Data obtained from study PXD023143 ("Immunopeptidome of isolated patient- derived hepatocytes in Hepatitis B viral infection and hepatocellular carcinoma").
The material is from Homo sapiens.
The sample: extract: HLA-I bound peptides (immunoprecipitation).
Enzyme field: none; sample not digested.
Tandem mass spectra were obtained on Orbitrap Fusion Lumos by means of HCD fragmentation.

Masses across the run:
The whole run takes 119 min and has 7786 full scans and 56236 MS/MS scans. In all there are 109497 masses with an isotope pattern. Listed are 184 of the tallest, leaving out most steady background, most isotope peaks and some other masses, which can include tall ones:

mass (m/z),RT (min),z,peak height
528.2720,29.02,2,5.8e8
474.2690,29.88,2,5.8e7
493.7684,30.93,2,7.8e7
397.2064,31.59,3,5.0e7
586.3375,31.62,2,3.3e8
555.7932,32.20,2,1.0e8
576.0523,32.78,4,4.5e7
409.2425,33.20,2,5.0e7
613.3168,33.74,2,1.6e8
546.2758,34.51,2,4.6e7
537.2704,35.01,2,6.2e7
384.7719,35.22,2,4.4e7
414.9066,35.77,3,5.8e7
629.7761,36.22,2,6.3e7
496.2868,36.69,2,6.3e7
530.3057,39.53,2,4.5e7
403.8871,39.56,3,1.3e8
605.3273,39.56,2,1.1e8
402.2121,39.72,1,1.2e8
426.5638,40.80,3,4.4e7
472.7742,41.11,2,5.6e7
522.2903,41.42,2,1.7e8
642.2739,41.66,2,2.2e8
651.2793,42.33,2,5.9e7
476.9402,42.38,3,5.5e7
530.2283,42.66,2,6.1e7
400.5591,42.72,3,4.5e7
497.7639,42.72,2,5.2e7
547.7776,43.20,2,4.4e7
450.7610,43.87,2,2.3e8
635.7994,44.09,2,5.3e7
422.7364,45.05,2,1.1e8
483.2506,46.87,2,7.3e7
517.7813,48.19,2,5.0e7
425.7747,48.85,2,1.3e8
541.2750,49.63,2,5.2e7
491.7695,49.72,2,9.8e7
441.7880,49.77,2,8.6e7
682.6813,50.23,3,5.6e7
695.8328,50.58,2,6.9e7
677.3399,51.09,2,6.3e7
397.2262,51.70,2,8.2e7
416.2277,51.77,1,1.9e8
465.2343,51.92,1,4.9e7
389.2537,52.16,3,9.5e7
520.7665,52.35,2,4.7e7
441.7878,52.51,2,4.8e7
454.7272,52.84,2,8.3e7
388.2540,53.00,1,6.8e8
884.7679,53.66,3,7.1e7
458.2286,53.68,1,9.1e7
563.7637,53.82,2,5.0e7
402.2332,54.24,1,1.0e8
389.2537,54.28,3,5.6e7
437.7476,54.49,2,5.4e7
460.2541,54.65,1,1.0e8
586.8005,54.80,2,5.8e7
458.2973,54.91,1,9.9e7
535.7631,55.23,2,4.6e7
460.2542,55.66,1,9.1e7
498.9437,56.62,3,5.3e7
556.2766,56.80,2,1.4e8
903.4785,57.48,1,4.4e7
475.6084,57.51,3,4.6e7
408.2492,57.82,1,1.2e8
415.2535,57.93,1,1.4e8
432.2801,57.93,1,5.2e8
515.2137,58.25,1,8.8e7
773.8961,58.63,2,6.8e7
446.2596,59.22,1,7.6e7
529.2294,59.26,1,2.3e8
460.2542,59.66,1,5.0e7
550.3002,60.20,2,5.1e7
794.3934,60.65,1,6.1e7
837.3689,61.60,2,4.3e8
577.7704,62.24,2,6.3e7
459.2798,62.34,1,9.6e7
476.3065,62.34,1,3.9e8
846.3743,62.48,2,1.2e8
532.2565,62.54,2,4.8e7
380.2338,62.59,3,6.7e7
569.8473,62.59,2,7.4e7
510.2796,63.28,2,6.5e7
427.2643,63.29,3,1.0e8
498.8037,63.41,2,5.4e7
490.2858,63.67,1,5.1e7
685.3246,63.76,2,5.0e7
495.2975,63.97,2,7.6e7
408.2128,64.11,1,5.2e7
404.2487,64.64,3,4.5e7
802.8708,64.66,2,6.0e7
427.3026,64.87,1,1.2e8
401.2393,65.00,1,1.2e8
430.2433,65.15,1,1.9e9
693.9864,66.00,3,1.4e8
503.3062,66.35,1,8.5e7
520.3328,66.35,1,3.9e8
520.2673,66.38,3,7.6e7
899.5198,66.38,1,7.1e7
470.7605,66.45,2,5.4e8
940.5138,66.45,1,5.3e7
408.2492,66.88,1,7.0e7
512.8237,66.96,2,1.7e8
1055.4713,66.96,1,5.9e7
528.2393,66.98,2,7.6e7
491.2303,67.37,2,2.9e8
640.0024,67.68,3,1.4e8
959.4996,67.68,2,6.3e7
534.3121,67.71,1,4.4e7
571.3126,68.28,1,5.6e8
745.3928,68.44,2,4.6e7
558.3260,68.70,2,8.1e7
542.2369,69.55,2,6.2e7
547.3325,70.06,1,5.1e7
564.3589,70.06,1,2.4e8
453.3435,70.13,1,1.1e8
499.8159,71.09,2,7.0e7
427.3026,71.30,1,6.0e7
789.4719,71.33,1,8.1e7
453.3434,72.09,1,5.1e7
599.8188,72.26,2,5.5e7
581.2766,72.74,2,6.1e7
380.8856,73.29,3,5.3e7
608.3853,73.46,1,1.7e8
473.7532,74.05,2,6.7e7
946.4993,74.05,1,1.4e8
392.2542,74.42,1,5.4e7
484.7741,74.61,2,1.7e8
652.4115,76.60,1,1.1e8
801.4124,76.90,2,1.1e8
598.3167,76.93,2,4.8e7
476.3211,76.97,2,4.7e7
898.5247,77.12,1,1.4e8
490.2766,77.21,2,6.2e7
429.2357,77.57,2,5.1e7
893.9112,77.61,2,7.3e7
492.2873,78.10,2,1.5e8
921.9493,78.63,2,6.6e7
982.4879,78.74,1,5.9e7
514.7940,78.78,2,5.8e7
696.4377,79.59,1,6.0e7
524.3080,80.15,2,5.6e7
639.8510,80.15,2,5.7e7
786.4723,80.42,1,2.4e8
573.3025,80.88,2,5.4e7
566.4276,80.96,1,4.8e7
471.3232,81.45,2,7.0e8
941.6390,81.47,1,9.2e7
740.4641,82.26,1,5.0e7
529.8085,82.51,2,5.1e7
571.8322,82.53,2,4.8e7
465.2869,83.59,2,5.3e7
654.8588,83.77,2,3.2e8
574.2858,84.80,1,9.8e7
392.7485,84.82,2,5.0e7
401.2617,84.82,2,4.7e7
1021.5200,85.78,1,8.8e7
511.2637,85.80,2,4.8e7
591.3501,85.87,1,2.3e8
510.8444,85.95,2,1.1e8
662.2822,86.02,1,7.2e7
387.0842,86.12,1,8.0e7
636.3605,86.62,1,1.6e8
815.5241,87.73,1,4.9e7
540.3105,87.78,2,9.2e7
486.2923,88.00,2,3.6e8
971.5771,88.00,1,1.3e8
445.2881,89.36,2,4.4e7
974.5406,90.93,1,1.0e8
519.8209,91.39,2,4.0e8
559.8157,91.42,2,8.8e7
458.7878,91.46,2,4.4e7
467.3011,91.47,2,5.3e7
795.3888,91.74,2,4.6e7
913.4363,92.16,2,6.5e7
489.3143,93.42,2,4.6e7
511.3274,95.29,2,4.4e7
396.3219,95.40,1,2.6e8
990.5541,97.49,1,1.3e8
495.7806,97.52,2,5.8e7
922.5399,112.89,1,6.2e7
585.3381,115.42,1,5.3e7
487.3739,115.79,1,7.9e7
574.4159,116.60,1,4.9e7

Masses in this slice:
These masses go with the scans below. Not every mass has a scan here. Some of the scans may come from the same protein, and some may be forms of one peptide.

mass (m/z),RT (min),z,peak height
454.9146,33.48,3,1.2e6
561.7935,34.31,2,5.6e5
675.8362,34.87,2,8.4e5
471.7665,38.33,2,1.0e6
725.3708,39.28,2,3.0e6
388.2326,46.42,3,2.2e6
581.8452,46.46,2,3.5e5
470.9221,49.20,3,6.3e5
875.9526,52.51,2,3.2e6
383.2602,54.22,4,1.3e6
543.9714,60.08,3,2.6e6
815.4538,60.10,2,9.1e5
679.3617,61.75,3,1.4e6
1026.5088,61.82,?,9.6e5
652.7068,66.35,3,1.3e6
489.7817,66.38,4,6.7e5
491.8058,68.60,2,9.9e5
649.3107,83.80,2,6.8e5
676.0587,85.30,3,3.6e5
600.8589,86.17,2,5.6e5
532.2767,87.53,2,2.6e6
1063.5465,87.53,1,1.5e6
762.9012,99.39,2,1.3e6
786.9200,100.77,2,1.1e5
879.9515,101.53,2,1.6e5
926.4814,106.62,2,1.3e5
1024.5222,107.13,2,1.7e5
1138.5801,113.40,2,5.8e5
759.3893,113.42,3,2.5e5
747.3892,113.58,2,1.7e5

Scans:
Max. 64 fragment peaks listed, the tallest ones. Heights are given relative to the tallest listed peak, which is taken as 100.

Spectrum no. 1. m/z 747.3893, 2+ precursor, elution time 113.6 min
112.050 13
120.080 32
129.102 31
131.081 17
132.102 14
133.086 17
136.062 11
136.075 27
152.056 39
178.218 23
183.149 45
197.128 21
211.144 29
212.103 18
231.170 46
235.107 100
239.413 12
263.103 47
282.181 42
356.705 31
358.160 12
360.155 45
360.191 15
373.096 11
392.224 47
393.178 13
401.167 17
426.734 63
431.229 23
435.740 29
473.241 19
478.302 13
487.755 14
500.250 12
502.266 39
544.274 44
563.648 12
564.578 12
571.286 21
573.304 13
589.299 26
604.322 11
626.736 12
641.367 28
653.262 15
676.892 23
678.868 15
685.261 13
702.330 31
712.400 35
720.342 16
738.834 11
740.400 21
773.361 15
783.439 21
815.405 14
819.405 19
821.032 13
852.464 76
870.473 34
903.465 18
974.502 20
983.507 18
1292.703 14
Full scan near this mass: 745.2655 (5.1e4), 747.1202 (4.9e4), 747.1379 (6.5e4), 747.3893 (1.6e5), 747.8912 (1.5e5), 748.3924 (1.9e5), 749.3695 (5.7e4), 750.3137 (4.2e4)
Proposed sequence: DFPIAPVYAASMVL - 99%
Interpreted peaks: imm F 120.080, y1 132.102, imm Y 136.075, y2 231.170, a2 235.107, b2 263.103, internal PIA 282.181, b3 360.155, internal PVY 360.191, internal YAAS 393.178, y4-18 431.229, b4 473.241, internal PIAPV 478.302, y5-18 502.266, b5 544.274, y6-18 573.304, internal PVYAAS 589.299, internal PIAPVY 641.367, a7 712.400, b7 740.400, b8 903.465, b9 974.502

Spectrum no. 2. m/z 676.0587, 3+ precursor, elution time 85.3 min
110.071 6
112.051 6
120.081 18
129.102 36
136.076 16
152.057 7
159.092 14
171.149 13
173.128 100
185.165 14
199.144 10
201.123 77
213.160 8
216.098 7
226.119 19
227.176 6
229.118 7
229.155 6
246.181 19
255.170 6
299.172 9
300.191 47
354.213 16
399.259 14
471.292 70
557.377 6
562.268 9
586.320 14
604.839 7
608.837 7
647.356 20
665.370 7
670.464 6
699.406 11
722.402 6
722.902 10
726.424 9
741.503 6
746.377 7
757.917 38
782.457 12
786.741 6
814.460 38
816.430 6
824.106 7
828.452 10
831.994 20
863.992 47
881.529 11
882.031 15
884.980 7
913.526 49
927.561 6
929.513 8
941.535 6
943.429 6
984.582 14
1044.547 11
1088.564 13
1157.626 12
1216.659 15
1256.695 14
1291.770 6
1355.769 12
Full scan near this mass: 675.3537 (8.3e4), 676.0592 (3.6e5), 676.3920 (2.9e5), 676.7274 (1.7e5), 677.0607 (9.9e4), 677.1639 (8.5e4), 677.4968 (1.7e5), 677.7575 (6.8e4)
Proposed sequence: SLVVLANIKM[+15.9949]LEIDPQKV - 99%
Interpreted peaks: internal VV-28 171.149, a2 173.128, internal LV-28 185.165, internal VV 199.144, b2 201.123, internal LV 213.160, internal PQ 226.119, internal ID 229.118, y2-17 229.155, y2 246.181, internal LAN 299.172, b3 300.191, internal PQK 354.213, b4 399.259, y4 471.292, y5 586.320, y10^2+ 608.837, y11^2+ 665.370, y6 699.406, y12^2+ 722.402, y12^2+ M+1 722.902, y13^2+ 757.917, y14-64^2+ 782.457, y14^2+ 814.460, y7 828.452, y15-64^2+ 831.994, y15^2+ 863.992, y16-64^2+ 881.529, y16-64^2+ M+1 882.031, y16^2+ 913.526, y8 941.535, y9 1088.564, y10 1216.659

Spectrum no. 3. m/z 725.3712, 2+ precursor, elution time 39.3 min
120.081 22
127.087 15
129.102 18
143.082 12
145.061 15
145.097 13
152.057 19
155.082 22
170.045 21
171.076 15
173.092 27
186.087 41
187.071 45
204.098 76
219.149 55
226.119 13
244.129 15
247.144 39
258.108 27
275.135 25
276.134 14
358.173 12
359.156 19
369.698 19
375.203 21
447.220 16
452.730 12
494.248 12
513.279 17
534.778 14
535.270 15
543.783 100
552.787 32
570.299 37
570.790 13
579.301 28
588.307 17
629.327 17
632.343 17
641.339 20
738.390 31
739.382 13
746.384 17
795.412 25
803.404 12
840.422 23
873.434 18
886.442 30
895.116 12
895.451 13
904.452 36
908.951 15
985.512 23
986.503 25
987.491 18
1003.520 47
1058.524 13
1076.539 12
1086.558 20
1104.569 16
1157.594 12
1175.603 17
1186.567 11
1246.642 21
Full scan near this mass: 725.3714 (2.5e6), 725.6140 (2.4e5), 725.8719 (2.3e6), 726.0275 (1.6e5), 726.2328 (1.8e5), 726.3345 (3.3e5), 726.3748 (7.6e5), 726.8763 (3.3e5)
Proposed sequence: VFQKENGTVTAANA - 99%
Interpreted peaks: imm F 120.081, internal AA 143.082, internal TA-28 145.097, internal TA-18 155.082, internal TA 173.092, y2-18 186.087, y2-17 187.071, y2 204.098, a2 219.149, internal TAA-18 226.119, internal TAA 244.129, b2 247.144, y3-17 258.108, y3 275.135, internal FQ 276.134, b3-17 358.173, b3 375.203, y5 447.220, b8^2+ 452.730, b10-18^2+ 543.783, b10^2+ 552.787, b11-18^2+ 579.301, b11^2+ 588.307, y7-18 629.327, b5 632.343, b6 746.384, b7 803.404, b8-18 886.442, b8 904.452, b9-18 985.512, b9-17 986.503, b9 1003.520, b10-18 1086.558, b10 1104.569, b11-18 1157.594, b11 1175.603, y12-17 1186.567, b12 1246.642

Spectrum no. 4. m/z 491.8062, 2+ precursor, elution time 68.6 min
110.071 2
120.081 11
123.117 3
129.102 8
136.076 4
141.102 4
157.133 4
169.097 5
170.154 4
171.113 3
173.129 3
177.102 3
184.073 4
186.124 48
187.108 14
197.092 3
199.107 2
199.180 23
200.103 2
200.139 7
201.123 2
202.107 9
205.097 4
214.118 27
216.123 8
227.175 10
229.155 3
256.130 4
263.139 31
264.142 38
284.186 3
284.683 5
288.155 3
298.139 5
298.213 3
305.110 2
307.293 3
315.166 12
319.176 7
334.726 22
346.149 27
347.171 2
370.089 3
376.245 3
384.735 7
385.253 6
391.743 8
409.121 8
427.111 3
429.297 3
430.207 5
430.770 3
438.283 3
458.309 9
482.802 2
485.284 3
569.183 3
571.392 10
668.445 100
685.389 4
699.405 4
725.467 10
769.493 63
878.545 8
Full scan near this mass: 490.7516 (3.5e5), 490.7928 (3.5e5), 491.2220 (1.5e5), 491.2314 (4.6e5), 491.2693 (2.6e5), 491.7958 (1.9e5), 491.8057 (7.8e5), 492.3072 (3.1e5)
Proposed sequence: NVTPLARIV - 99%
Interpreted peaks: internal TP-28 171.113, internal VT-28 173.129, a2 186.124, b2-17 197.092, internal TP 199.107, internal VT 201.123, b2 214.118, b3-17 298.139, b3 315.166, y6^2+ 334.726, y7-18^2+ 376.245, y7^2+ 385.253, internal PLAR 438.283, y4 458.309, parent-18^2+ 482.802, y5 571.392, y6 668.445, y7 769.493

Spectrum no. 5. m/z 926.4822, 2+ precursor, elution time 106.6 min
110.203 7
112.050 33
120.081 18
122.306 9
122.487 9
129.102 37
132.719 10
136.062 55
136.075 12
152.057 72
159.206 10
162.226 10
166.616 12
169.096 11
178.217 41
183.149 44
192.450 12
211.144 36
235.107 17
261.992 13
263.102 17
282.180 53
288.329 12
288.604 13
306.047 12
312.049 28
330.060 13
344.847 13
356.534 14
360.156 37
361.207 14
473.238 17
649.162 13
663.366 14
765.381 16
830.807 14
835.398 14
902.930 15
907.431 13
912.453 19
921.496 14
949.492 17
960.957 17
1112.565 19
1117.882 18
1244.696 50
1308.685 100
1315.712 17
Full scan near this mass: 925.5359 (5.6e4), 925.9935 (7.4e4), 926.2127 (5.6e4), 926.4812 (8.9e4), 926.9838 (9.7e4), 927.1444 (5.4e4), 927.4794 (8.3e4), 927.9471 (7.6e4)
Against scan 1, this peptide measures about 358.19 Da heavier. Recurring here: scan 1's b2, b3 and b4.
Proposed sequence: DFPIAPVYAASM[+15.9949]VLKDV - 90%
Interpreted peaks: imm F 120.081, imm Y 136.075, a2 235.107, b2 263.102, internal PIA 282.180, b3 360.156, y3 361.207, b4 473.238, y9 949.492, y10 1112.565, y12 1308.685

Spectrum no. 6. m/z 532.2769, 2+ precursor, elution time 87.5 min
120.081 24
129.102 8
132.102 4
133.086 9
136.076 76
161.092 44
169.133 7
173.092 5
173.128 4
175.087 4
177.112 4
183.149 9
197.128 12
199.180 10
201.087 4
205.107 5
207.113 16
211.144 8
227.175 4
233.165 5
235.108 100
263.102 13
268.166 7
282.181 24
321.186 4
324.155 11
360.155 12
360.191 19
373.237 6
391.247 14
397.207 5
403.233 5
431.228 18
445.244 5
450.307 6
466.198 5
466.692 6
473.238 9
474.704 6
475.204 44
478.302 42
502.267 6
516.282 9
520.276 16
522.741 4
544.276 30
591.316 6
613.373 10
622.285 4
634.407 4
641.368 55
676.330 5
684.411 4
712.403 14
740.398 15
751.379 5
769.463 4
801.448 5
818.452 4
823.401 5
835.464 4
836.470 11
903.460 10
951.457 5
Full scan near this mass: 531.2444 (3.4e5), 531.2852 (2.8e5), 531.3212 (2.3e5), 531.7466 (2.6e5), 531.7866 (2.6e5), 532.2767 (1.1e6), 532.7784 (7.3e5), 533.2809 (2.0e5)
Relative to scan 1, this peptide measures about 430.22 Da lighter. Recurring here: scan 1's b2, b3, b4, b5, b7 and b8.
Proposed sequence: DFPIAPVYAA - 99%
Interpreted peaks: imm F 120.081, imm Y 136.076, y2 161.092, internal PV-28 169.133, internal PI-28 183.149, internal PV 197.128, internal PI 211.144, a2 235.108, b2 263.102, internal APV 268.166, internal PIA 282.181, y3 324.155, b3 360.155, internal PVY 360.191, internal APVY 431.228, a4 445.244, b4 473.238, internal PIAPV 478.302, a5 516.282, y5 520.276, b5 544.276, y6 591.316, internal PIAPVY 641.368, a7 712.403, b7 740.398, y8 801.448, b8 903.460

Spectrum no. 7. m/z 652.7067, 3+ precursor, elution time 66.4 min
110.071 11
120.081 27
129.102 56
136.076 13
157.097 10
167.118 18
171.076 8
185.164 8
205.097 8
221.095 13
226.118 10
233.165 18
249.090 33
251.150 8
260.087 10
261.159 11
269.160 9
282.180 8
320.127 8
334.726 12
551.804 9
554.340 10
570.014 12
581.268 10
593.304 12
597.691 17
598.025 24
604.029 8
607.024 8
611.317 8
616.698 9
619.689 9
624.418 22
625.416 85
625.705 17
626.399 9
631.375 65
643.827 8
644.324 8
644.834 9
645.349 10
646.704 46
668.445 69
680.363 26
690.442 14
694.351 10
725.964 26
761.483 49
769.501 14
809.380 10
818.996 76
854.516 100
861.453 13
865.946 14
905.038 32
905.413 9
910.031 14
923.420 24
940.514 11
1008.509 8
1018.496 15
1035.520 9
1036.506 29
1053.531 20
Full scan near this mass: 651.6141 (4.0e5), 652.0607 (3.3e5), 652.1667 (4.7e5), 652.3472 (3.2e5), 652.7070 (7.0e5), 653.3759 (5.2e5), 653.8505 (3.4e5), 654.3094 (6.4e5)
Proposed sequence: M[+15.9949]TADAAKRLNVTPLARIV - 99%
Interpreted peaks: a2 221.095, b2 249.090, internal PLA 282.180, b3 320.127, y6^2+ 334.726, y16^3+ 570.014, y11^2+ 626.399, parent-64^3+ 631.375, b12^2+ 644.834, parent-18^3+ 646.704, y6 668.445, y12^2+ 690.442, y13^2+ 725.964, y14^2+ 761.483, y15^2+ 818.996, y16^2+ 854.516, y17^2+ 905.038

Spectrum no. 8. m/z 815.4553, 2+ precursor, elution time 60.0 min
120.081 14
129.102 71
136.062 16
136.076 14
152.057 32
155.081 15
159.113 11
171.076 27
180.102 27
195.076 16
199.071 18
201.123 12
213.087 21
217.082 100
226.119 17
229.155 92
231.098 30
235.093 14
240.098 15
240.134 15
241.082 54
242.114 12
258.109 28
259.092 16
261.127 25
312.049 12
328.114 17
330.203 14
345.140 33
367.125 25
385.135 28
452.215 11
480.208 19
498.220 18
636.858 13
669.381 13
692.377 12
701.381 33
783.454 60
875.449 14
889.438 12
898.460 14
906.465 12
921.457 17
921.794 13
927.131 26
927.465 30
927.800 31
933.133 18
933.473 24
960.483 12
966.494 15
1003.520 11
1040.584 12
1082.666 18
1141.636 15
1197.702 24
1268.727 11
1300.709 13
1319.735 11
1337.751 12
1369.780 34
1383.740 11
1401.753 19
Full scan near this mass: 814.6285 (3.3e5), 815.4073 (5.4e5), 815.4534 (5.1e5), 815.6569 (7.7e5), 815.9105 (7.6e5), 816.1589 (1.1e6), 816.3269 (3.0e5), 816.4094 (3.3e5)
Proposed sequence: LM[+15.9949]TADAAKRLNVTPL - 90%
Interpreted peaks: y2 229.155, internal ADA 258.109, b2 261.127, y3 330.203, b13-18^2+ 692.377, b13^2+ 701.381, parent-64^2+ 783.454, y10 1082.666, y11 1197.702, y12 1268.727, b12 1300.709, b13-64 1337.751, y13 1369.780, b13-18 1383.740, b13 1401.753

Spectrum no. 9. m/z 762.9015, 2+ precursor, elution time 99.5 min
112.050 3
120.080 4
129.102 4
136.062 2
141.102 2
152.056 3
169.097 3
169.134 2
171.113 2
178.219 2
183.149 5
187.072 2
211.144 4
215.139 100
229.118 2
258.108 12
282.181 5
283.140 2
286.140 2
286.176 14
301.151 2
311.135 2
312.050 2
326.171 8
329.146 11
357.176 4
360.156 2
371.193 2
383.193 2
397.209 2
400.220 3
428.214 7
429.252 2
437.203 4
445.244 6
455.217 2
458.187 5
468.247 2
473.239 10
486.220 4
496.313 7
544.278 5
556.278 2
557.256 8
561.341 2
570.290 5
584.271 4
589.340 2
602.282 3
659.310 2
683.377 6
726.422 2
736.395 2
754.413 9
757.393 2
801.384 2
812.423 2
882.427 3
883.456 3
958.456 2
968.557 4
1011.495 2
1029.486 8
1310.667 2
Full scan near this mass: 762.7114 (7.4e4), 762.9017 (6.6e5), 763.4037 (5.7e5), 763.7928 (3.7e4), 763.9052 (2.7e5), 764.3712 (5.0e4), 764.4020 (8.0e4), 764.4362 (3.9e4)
Proposed sequence: ADAAVEPIDFPIAPV - 99%
Interpreted peaks: imm F 120.080, internal AP-28 141.102, internal AP 169.097, internal AV 171.113, internal PI-28 183.149, b2 187.072, internal PI 211.144, y2 215.139, internal VE 229.118, b3 258.108, internal PIA 282.181, y3 286.176, a4 301.151, b4-18 311.135, internal VEP 326.171, b4 329.146, internal DAAV 357.176, internal DFP 360.156, internal AAVE 371.193, internal AVEP 397.209, a5 400.220, b5 428.214, internal FPIA 429.252, internal EPID 455.217, internal PIDF 473.239, y5 496.313, b6 557.256, internal PIDFP 570.290, internal PIDFPI 683.377, b9 882.427, b10 1029.486, b13 1310.667

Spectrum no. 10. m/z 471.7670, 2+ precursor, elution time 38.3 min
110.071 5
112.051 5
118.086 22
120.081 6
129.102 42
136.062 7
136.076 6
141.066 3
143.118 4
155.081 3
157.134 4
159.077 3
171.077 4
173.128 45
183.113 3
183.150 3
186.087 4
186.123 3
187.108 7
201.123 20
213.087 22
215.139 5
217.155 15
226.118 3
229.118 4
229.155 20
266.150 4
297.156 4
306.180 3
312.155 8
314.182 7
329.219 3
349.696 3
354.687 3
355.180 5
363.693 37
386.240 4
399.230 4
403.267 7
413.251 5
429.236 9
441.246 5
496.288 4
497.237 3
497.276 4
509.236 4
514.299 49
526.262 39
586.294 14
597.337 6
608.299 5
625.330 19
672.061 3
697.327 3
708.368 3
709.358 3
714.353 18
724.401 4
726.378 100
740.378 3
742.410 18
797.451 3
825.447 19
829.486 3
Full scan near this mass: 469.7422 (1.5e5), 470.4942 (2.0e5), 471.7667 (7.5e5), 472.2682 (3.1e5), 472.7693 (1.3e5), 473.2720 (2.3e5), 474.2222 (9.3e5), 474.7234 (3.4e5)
Proposed sequence: TVKGQPDVV - 99%
Interpreted peaks: y1 118.086, a2 173.128, b2-18 183.113, internal GQ 186.087, internal KG 186.123, b2 201.123, internal PD 213.087, y2 217.155, internal QP 226.118, b6^2+ 306.180, internal PDV 312.155, internal KGQ 314.182, b3 329.219, b7-18^2+ 354.687, b7-17^2+ 355.180, b7^2+ 363.693, b4 386.240, internal VKGQ 413.251, y4 429.236, b5-18 496.288, b5-17 497.276, b5 514.299, b7-18 708.368, b7-17 709.358, y7-18 724.401, b7 726.378, y7 742.410, a8 797.451, b8 825.447

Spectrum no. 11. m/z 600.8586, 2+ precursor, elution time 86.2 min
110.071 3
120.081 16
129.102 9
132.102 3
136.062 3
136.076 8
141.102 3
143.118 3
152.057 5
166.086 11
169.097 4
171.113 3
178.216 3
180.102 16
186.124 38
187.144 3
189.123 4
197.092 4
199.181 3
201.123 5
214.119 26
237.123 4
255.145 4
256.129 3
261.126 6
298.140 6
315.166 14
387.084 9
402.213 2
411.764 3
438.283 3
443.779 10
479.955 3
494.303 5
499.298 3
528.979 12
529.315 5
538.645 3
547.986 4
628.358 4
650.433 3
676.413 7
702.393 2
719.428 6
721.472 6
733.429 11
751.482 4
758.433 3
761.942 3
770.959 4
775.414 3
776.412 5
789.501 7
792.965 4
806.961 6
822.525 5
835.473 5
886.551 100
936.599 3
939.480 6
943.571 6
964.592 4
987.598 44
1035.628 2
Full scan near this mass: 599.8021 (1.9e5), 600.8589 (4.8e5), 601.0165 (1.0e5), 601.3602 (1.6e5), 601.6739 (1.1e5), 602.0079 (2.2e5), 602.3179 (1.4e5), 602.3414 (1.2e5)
Against scan 4, the neutral mass is about 218.10 Da heavier. The peaks in common include that scan's b2 and b3. Moved by the same mass, divided by the ion's charge: that scan's y4 to 676.413 (y6 here), y5 to 789.501 (y7 here), y6 to 886.551 (y8 here), y6^2+ to 443.779 (y8^2+ here), y7 to 987.598 (y9 here).
Proposed sequence: NVTPLARIVAF - 99%
Interpreted peaks: imm F 120.081, internal VA-28 143.118, y1 166.086, internal VA 171.113, a2 186.124, b2-17 197.092, internal VT 201.123, b2 214.119, y2 237.123, b3-17 298.140, b3 315.166, internal PLAR 438.283, y8^2+ 443.779, y9^2+ 494.303, internal PLARIV 650.433, y6 676.413, y7 789.501, y8 886.551, a9 936.599, b9 964.592, y9 987.598, b10 1035.628

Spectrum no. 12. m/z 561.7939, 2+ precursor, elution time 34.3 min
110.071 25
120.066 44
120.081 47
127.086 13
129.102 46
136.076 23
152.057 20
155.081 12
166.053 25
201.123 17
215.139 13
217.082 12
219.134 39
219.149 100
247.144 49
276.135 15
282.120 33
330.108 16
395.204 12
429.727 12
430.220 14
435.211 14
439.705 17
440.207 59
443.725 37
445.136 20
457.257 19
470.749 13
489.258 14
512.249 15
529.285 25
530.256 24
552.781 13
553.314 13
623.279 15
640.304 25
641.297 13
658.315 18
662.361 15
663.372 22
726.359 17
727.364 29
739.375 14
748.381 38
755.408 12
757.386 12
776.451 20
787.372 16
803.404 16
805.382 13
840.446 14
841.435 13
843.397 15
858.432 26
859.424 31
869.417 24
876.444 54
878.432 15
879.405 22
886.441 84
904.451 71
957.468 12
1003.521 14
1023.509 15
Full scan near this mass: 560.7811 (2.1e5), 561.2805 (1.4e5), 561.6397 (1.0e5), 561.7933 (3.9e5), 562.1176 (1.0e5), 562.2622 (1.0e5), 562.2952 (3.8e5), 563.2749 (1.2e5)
Compared with scan 3, this peptide measures about 327.15 Da lighter. Recurring here: scan 3's b2, b7, b8 and b9. Shifted by that mass: that scan's y5 to 120.066 (y1 here).
Proposed sequence: VFQKENGTVT - 99%
Interpreted peaks: y1 120.066, imm F 120.081, y2-18 201.123, y2 219.134, a2 219.149, b2 247.144, internal FQ 276.135, b8-18^2+ 443.725, y7 748.381, b7 803.404, y8-18 858.432, y8 876.444, b8-18 886.441, b8 904.451, b9 1003.521, y9 1023.509

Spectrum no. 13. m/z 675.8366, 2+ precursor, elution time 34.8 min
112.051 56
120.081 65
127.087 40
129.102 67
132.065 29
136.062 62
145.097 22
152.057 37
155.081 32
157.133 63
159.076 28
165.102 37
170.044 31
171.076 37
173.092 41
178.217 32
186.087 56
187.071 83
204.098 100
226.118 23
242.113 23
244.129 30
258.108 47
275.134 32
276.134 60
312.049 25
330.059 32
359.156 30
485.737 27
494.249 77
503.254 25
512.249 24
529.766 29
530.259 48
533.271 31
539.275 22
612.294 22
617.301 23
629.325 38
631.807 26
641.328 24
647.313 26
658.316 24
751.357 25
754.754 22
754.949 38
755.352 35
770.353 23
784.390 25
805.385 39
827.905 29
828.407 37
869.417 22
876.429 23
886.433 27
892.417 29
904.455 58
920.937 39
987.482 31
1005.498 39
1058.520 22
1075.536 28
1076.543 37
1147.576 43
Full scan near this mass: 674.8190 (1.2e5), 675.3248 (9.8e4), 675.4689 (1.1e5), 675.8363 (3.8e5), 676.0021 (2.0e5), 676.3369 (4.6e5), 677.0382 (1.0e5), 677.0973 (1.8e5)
Compared with scan 3, the neutral mass is about 99.07 Da lighter. The peaks in common include that scan's y2 and y3. Shifted by that mass: scan 3's b3 to 276.134 (b2 here), b5 to 533.271 (b4 here), b6 to 647.313 (b5 here), b8 to 805.385 (b7 here), b9 to 904.455 (b8 here).
Proposed sequence: FQKENGTVTAANA - 99%
Interpreted peaks: imm F 120.081, internal TA-28 145.097, internal TA-18 155.081, internal GT 159.076, internal TA 173.092, y2-18 186.087, y2-17 187.071, y2 204.098, internal TAA-18 226.118, internal TAA 244.129, y3-17 258.108, y3 275.134, b2 276.134, b9-18^2+ 494.249, b9^2+ 503.254, b10-18^2+ 529.766, b10-17^2+ 530.259, b4 533.271, y7-18 629.325, b5 647.313, b7 805.385, b8-18 886.433, b8 904.455, b9-18 987.482, b9 1005.498, b10-18 1058.520, y11 1075.536, b10 1076.543, b11 1147.576

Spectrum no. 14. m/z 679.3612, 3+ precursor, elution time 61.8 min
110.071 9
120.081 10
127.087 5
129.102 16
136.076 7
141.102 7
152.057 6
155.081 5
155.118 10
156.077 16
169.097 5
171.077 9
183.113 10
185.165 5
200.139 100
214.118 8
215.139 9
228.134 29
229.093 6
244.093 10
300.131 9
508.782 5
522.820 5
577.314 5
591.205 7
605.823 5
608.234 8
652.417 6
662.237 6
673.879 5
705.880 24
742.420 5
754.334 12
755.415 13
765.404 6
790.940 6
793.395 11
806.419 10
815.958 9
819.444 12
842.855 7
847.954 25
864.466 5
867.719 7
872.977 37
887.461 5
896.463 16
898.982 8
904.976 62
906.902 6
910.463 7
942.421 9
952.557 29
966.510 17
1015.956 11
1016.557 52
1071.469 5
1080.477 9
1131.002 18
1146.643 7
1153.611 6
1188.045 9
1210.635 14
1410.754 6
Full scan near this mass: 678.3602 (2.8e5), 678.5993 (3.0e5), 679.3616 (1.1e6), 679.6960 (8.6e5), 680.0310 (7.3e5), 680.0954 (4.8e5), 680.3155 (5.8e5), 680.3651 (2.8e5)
Proposed sequence: NINGGAVSLGHPIGM[+15.9949]SGARIV - 99%
Interpreted peaks: imm H 110.071, a2 200.139, b2 228.134, internal NGG 229.093, internal NGGA 300.131, y10^2+ 508.782, y11^2+ 577.314, y12^2+ 605.823, y14-64^2+ 673.879, y14^2+ 705.880, y8-64 742.420, y15^2+ 755.415, y16^2+ 790.940, y8 806.419, y18-64^2+ 815.958, y17^2+ 819.444, y18^2+ 847.954, y19-64^2+ 872.977, y19-17^2+ 896.463, y19^2+ 904.976, y10-64 952.557, y10 1016.557, y12-64 1146.643, y11 1153.611, y12 1210.635, y14 1410.754

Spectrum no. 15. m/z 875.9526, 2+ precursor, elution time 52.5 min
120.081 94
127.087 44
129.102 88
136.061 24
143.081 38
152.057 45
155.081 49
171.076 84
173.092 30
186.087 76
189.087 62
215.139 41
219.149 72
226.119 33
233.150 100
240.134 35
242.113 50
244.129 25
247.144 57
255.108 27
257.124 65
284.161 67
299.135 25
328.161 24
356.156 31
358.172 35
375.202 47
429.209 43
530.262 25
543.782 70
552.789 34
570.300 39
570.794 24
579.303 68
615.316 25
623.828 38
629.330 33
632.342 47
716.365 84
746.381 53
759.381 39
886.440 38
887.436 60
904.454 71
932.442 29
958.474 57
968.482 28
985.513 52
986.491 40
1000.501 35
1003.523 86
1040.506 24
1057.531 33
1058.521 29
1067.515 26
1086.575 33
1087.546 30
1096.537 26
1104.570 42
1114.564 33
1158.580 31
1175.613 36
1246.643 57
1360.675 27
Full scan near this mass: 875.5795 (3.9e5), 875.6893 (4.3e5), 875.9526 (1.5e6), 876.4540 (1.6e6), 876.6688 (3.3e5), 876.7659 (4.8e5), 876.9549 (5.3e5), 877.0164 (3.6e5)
Relative to scan 3, the neutral mass is about 301.16 Da heavier. Shared peaks include scan 3's b5, b6, b8, b9, b10, b10^2+, b11 and b12.
Proposed sequence: VFQKENGTVTAANASTL - 99%
Interpreted peaks: imm F 120.081, internal AA 143.081, internal TA-18 155.081, internal ST-18 171.076, internal TA 173.092, internal AN 186.087, internal ST 189.087, y2-18 215.139, a2 219.149, internal TAA-18 226.119, y2 233.150, internal TAA 244.129, b2 247.144, internal AAN 257.124, internal AANA 328.161, b3-17 358.172, b3 375.202, internal KENG 429.209, b10-18^2+ 543.782, b10^2+ 552.789, b11-18^2+ 579.303, b5-17 615.316, b12^2+ 623.828, y7-18 629.330, b5 632.342, b14^2+ 716.365, b6 746.381, b8-18 886.440, b8-17 887.436, b8 904.454, b9-18 985.513, b9-17 986.491, b9 1003.523, b10-17 1087.546, b10 1104.570, b11-17 1158.580, b11 1175.613, b12 1246.643, b13 1360.675

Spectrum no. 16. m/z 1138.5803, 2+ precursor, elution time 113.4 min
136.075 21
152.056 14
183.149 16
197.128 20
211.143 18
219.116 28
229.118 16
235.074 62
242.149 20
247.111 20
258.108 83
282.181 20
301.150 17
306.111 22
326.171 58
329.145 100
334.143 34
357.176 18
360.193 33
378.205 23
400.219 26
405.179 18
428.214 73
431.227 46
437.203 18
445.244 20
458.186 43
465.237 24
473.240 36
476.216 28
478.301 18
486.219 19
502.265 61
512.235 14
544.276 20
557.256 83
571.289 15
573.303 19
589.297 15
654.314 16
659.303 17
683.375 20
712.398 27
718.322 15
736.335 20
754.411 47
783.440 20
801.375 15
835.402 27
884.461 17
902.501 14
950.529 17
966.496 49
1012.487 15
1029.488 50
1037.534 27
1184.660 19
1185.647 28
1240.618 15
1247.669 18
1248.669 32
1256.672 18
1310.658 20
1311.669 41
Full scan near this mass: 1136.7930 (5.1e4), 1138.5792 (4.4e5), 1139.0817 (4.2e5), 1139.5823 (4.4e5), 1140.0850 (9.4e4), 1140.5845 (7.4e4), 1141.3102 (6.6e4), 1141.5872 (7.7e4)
Against scan 9, the neutral mass is about 751.36 Da heavier. Shared peaks include scan 9's b3, b4, b5, b6, b10 and b13. Moved by the same mass: scan 9's y2 to 966.496 (y9 here), y3 to 1037.534 (y10 here), y5 to 1247.669 (y12 here).
Proposed sequence: ADAAVEPIDFPIAPVYAASM[+15.9949]VL - 90%
Interpreted peaks: imm Y 136.075, internal AAV 242.149, b3 258.108, internal PIA 282.181, a4 301.150, internal ASM[+15.9949] 306.111, internal VEP 326.171, b4 329.145, internal SM[+15.9949]V 334.143, internal DAAV 357.176, y3-18 360.193, y3 378.205, a5 400.219, internal ASM[+15.9949]V 405.179, b5 428.214, internal APVY 431.227, y4 465.237, internal PIDF 473.240, internal PIAPV 478.301, internal PVYAA 502.265, b6 557.256, y6-18 589.297, b7 654.314, internal PIDFPI 683.375, y9-64 902.501, y9 966.496, b10 1029.488, y10 1037.534, y12 1247.669, b13 1310.658

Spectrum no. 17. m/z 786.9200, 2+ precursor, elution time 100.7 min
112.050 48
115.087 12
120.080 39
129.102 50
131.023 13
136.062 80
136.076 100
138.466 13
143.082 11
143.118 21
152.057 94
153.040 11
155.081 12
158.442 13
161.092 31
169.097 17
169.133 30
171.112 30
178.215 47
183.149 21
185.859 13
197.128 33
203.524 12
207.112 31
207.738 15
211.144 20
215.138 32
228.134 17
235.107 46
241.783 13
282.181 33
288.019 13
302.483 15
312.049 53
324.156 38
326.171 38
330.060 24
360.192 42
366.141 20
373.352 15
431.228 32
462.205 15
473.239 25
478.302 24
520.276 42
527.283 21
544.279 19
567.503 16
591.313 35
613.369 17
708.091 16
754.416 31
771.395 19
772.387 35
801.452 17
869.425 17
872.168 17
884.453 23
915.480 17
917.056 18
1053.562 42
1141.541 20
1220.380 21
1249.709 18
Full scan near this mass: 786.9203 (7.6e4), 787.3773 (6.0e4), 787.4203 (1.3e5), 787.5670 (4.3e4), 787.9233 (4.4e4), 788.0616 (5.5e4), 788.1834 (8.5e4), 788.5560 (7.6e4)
Relative to scan 6, this peptide measures about 509.29 Da heavier. Shared peaks include scan 6's y2, y3, y5, y6 and y8. Moved by the same mass: that scan's b2 to 772.387 (b7 here), b5 to 1053.562 (b10 here).
Proposed sequence: AVEPIDFPIAPVYAA - 99%
Interpreted peaks: imm F 120.080, imm Y 136.076, y2-18 143.082, a2 143.118, y2 161.092, b2 171.112, internal PIA 282.181, y3 324.156, internal VEP 326.171, internal PVY 360.192, internal APVY 431.228, internal PIDF 473.239, internal PIAPV 478.302, y5 520.276, y6 591.313, b7 772.387, y8 801.452, b10 1053.562

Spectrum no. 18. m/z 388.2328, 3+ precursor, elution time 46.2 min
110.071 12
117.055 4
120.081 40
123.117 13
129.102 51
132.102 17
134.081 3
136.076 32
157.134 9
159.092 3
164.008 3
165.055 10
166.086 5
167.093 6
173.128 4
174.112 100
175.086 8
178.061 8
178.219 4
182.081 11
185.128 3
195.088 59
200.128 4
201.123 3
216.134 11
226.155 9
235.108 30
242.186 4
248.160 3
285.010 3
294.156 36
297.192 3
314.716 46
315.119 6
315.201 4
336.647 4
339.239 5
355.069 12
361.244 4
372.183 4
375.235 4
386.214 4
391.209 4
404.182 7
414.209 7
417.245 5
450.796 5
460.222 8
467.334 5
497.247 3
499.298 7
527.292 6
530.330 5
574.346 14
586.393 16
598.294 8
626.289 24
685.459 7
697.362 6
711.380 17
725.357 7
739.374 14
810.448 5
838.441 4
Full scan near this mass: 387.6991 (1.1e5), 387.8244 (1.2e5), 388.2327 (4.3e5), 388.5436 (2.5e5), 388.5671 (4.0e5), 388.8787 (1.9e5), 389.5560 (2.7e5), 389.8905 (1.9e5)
Proposed sequence: DFSKVPKLKT - 90%
Interpreted peaks: imm F 120.081, a2 235.108, y2 248.160, y3 361.244, y8^2+ 450.796, b4-18 460.222, y5 586.393, y6 685.459

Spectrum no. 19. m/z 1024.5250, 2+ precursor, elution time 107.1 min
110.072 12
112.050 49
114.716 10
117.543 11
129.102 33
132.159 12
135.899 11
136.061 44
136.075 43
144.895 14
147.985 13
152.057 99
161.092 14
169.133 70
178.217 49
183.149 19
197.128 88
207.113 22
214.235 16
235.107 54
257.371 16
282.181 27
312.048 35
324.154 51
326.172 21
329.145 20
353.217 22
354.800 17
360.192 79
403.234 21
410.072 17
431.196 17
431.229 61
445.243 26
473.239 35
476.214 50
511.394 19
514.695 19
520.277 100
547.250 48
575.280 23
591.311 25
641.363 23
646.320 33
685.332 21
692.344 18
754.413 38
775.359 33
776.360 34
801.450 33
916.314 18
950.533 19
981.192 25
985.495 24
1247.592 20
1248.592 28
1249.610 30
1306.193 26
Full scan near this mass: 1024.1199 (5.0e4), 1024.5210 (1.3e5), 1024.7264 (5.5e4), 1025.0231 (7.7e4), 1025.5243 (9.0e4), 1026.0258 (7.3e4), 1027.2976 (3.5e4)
Relative to scan 17, the neutral mass is about 475.21 Da heavier. Shared peaks include scan 17's y2, y3, y5, y6 and y8. Shifted by that mass: that scan's b2 to 646.320 (b7 here), b7 to 1247.592 (b12 here).
Proposed sequence: AFADAAVEPIDFPIAPVYAA - 99%
Interpreted peaks: imm Y 136.075, y2 161.092, internal PIA 282.181, y3 324.154, internal VEP 326.172, internal ADAA 329.145, internal PVY 360.192, internal APVY 431.229, internal PIDF 473.239, b5 476.214, y5 520.277, b6 547.250, y6 591.311, internal PIAPVY 641.363, b7 646.320, b8 775.359, y8 801.450, b10 985.495, b12 1247.592, b12 M+1 1248.592

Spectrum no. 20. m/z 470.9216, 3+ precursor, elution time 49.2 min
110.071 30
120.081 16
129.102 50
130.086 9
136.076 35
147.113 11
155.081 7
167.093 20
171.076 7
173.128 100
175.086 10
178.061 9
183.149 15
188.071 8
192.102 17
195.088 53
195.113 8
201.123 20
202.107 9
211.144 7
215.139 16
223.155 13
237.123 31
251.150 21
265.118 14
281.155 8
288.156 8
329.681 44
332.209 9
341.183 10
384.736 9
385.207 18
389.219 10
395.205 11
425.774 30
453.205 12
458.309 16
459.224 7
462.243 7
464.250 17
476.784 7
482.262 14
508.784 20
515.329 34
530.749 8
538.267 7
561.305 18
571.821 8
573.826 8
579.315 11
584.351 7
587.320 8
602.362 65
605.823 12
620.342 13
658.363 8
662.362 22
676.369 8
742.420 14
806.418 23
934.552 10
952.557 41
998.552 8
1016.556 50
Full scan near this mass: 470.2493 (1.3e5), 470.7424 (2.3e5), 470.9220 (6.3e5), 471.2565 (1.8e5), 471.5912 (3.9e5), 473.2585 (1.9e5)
Against scan 14, this peptide measures about 625.32 Da lighter. Shared peaks include scan 14's y8, y10, y10^2+ and y12^2+.
Proposed sequence: SLGHPIGM[+15.9949]SGARIV - 99%
Interpreted peaks: imm H 110.071, a2 173.128, b2 201.123, y11^3+ 385.207, b4 395.205, y4 458.309, y10-64^2+ 476.784, y10^2+ 508.784, y5 515.329, y12-64^2+ 573.826, y6-18 584.351, y6 602.362, y12^2+ 605.823, b7 662.362, y8-64 742.420, y8 806.418, y10-64 952.557, y10-18 998.552, y10 1016.556

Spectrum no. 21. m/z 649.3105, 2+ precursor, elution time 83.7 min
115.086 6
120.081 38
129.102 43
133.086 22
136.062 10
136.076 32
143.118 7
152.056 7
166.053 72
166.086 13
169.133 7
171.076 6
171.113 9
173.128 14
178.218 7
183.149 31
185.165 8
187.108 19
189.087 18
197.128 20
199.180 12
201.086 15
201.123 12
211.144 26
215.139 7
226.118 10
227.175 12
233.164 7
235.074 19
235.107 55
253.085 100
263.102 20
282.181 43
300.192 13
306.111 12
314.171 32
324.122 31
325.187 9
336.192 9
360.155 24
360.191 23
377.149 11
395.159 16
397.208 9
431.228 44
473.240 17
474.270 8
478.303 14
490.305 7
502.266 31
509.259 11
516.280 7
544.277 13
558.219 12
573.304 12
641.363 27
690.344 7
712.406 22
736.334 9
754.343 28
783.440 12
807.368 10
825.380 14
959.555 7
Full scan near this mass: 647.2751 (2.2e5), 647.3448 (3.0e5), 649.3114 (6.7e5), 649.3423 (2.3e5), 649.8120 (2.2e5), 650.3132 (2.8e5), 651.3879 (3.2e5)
Against scan 5, the neutral mass is about 554.34 Da lighter. Shared peaks include that scan's b2, b3 and b4. Moved by the same mass: that scan's y9 to 395.159 (y4 here), y10 to 558.219 (y5 here), y12 to 754.343 (y7 here).
Proposed sequence: DFPIAPVYAASM[+15.9949] - 99%
Interpreted peaks: imm F 120.081, imm Y 136.076, y1 166.053, internal PV-28 169.133, internal PI-28 183.149, y2-64 189.087, internal PV 197.128, internal PI 211.144, y2-18 235.074, a2 235.107, y2 253.085, b2 263.102, internal PIA 282.181, y3-18 306.111, y3 324.122, b3 360.155, internal PVY 360.191, y4-18 377.149, y4 395.159, internal APVY 431.228, b4 473.240, internal PIAPV 478.303, internal PVYAA 502.266, a5 516.280, b5 544.277, y5 558.219, internal PIAPVY 641.363, y7-64 690.344, y7-18 736.334, y7 754.343, y8-18 807.368, y8 825.380

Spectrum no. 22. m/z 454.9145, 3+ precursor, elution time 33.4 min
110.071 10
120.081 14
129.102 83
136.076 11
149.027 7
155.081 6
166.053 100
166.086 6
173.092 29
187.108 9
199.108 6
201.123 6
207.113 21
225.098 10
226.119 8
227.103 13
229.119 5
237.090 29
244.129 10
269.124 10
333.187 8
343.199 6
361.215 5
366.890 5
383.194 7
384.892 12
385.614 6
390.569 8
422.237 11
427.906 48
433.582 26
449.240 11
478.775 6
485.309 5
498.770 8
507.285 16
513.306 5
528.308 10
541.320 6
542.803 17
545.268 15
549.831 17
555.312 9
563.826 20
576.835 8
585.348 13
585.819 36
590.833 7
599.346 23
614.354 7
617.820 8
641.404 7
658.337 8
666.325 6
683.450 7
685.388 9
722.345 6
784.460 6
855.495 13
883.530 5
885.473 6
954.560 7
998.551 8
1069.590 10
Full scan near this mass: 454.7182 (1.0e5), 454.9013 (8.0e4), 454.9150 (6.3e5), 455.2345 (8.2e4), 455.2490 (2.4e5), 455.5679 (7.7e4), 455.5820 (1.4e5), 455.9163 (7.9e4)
Proposed sequence: KDVGLKKEDIAM[+15.9949] - 99%
Interpreted peaks: y1 166.053, y2-64 173.092, b2-18 226.119, b2-17 227.103, y2 237.090, b2 244.129, b3 343.199, b4-17 383.194, parent-64^3+ 433.582, parent-17^3+ 449.240, a5 485.309, b9-17^2+ 498.770, b9^2+ 507.285, b5 513.306, b10-17^2+ 555.312, b10^2+ 563.826, y11-64^2+ 585.819, b11-17^2+ 590.833, b11^2+ 599.346, y11^2+ 617.820, b6 641.404, y6-64 658.337, y6 722.345

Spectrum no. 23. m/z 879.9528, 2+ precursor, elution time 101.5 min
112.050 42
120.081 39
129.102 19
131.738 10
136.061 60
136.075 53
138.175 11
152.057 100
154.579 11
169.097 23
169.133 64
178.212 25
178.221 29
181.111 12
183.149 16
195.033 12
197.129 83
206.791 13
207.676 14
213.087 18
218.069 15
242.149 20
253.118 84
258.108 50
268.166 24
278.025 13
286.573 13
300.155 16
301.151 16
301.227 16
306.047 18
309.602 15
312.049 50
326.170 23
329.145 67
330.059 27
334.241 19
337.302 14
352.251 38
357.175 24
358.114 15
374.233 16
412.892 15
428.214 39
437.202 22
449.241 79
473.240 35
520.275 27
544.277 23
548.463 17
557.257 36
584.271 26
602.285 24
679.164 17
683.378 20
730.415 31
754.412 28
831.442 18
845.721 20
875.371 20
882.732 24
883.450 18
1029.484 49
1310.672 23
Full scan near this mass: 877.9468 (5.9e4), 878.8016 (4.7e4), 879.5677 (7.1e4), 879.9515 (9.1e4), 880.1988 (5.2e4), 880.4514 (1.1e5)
Against scan 9, this peptide measures about 234.10 Da heavier. Recurring here: that scan's b3, b4, b5, b6, b10 and b13. Moved by the same mass: that scan's y2 to 449.241 (y4 here), y3 to 520.275 (y5 here), y5 to 730.415 (y7 here).
Proposed sequence: ADAAVEPIDFPIAPVYA - 99%
Interpreted peaks: imm F 120.081, imm Y 136.075, internal AAV 242.149, y2 253.118, b3 258.108, internal APV 268.166, internal AVE 300.155, a4 301.151, internal VEP 326.170, b4 329.145, internal DAAV 357.175, b5 428.214, y4 449.241, internal PIDF 473.240, y5 520.275, b6 557.257, internal PIDFPI 683.378, y7 730.415, b10 1029.484, b13 1310.672

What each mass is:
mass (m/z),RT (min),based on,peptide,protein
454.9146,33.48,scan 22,KDVGLKKEDIAM[+15.9949],ACAT1
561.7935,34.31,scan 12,VFQKENGTVT,ACAT1
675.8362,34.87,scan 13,FQKENGTVTAANA,ACAT1
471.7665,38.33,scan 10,TVKGQPDVV,ACAT1
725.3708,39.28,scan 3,VFQKENGTVTAANA,ACAT1
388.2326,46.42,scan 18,DFSKVPKLKT,ACAT1
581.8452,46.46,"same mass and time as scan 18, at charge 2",DFSKVPKLKT,ACAT1
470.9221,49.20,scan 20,SLGHPIGM[+15.9949]SGARIV,ACAT1
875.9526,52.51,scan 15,VFQKENGTVTAANASTL,ACAT1
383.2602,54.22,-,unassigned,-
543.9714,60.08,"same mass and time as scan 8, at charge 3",LM[+15.9949]TADAAKRLNVTPL,ACAT1
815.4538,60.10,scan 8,LM[+15.9949]TADAAKRLNVTPL,ACAT1
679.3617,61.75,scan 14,NINGGAVSLGHPIGM[+15.9949]SGARIV,ACAT1
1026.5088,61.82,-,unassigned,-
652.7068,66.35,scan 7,M[+15.9949]TADAAKRLNVTPLARIV,ACAT1
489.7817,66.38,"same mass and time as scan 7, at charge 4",M[+15.9949]TADAAKRLNVTPLARIV,ACAT1
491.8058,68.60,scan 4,NVTPLARIV,ACAT1
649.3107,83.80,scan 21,DFPIAPVYAASM[+15.9949],ACAT1
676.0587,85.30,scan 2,SLVVLANIKM[+15.9949]LEIDPQKV,ACAT1
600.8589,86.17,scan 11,NVTPLARIVAF,ACAT1
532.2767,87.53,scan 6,DFPIAPVYAA,ACAT1
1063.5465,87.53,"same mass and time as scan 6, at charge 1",DFPIAPVYAA,ACAT1
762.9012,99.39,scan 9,ADAAVEPIDFPIAPV,ACAT1
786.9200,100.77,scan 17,AVEPIDFPIAPVYAA,ACAT1
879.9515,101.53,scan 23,ADAAVEPIDFPIAPVYA,ACAT1
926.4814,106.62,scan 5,DFPIAPVYAASM[+15.9949]VLKDV,ACAT1
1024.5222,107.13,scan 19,AFADAAVEPIDFPIAPVYAA,ACAT1
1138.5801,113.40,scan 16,ADAAVEPIDFPIAPVYAASM[+15.9949]VL,ACAT1
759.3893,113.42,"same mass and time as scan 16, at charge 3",ADAAVEPIDFPIAPVYAASM[+15.9949]VL,ACAT1
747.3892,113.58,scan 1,DFPIAPVYAASMVL,ACAT1

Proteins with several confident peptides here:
- Scans 1, 2, 3, 4, 5, 6, 7, 8, 9, 10, 11, 12, 13, 14, 15, 16, 17, 18, 19, 20, 21, 22 and 23: 23 peptides of Acetyl-CoA acetyltransferase, mitochondrial (ACAT1, P24752). These scans cover residues 241-249, 260-286, 295-349 and 357-395 of its 427 residues.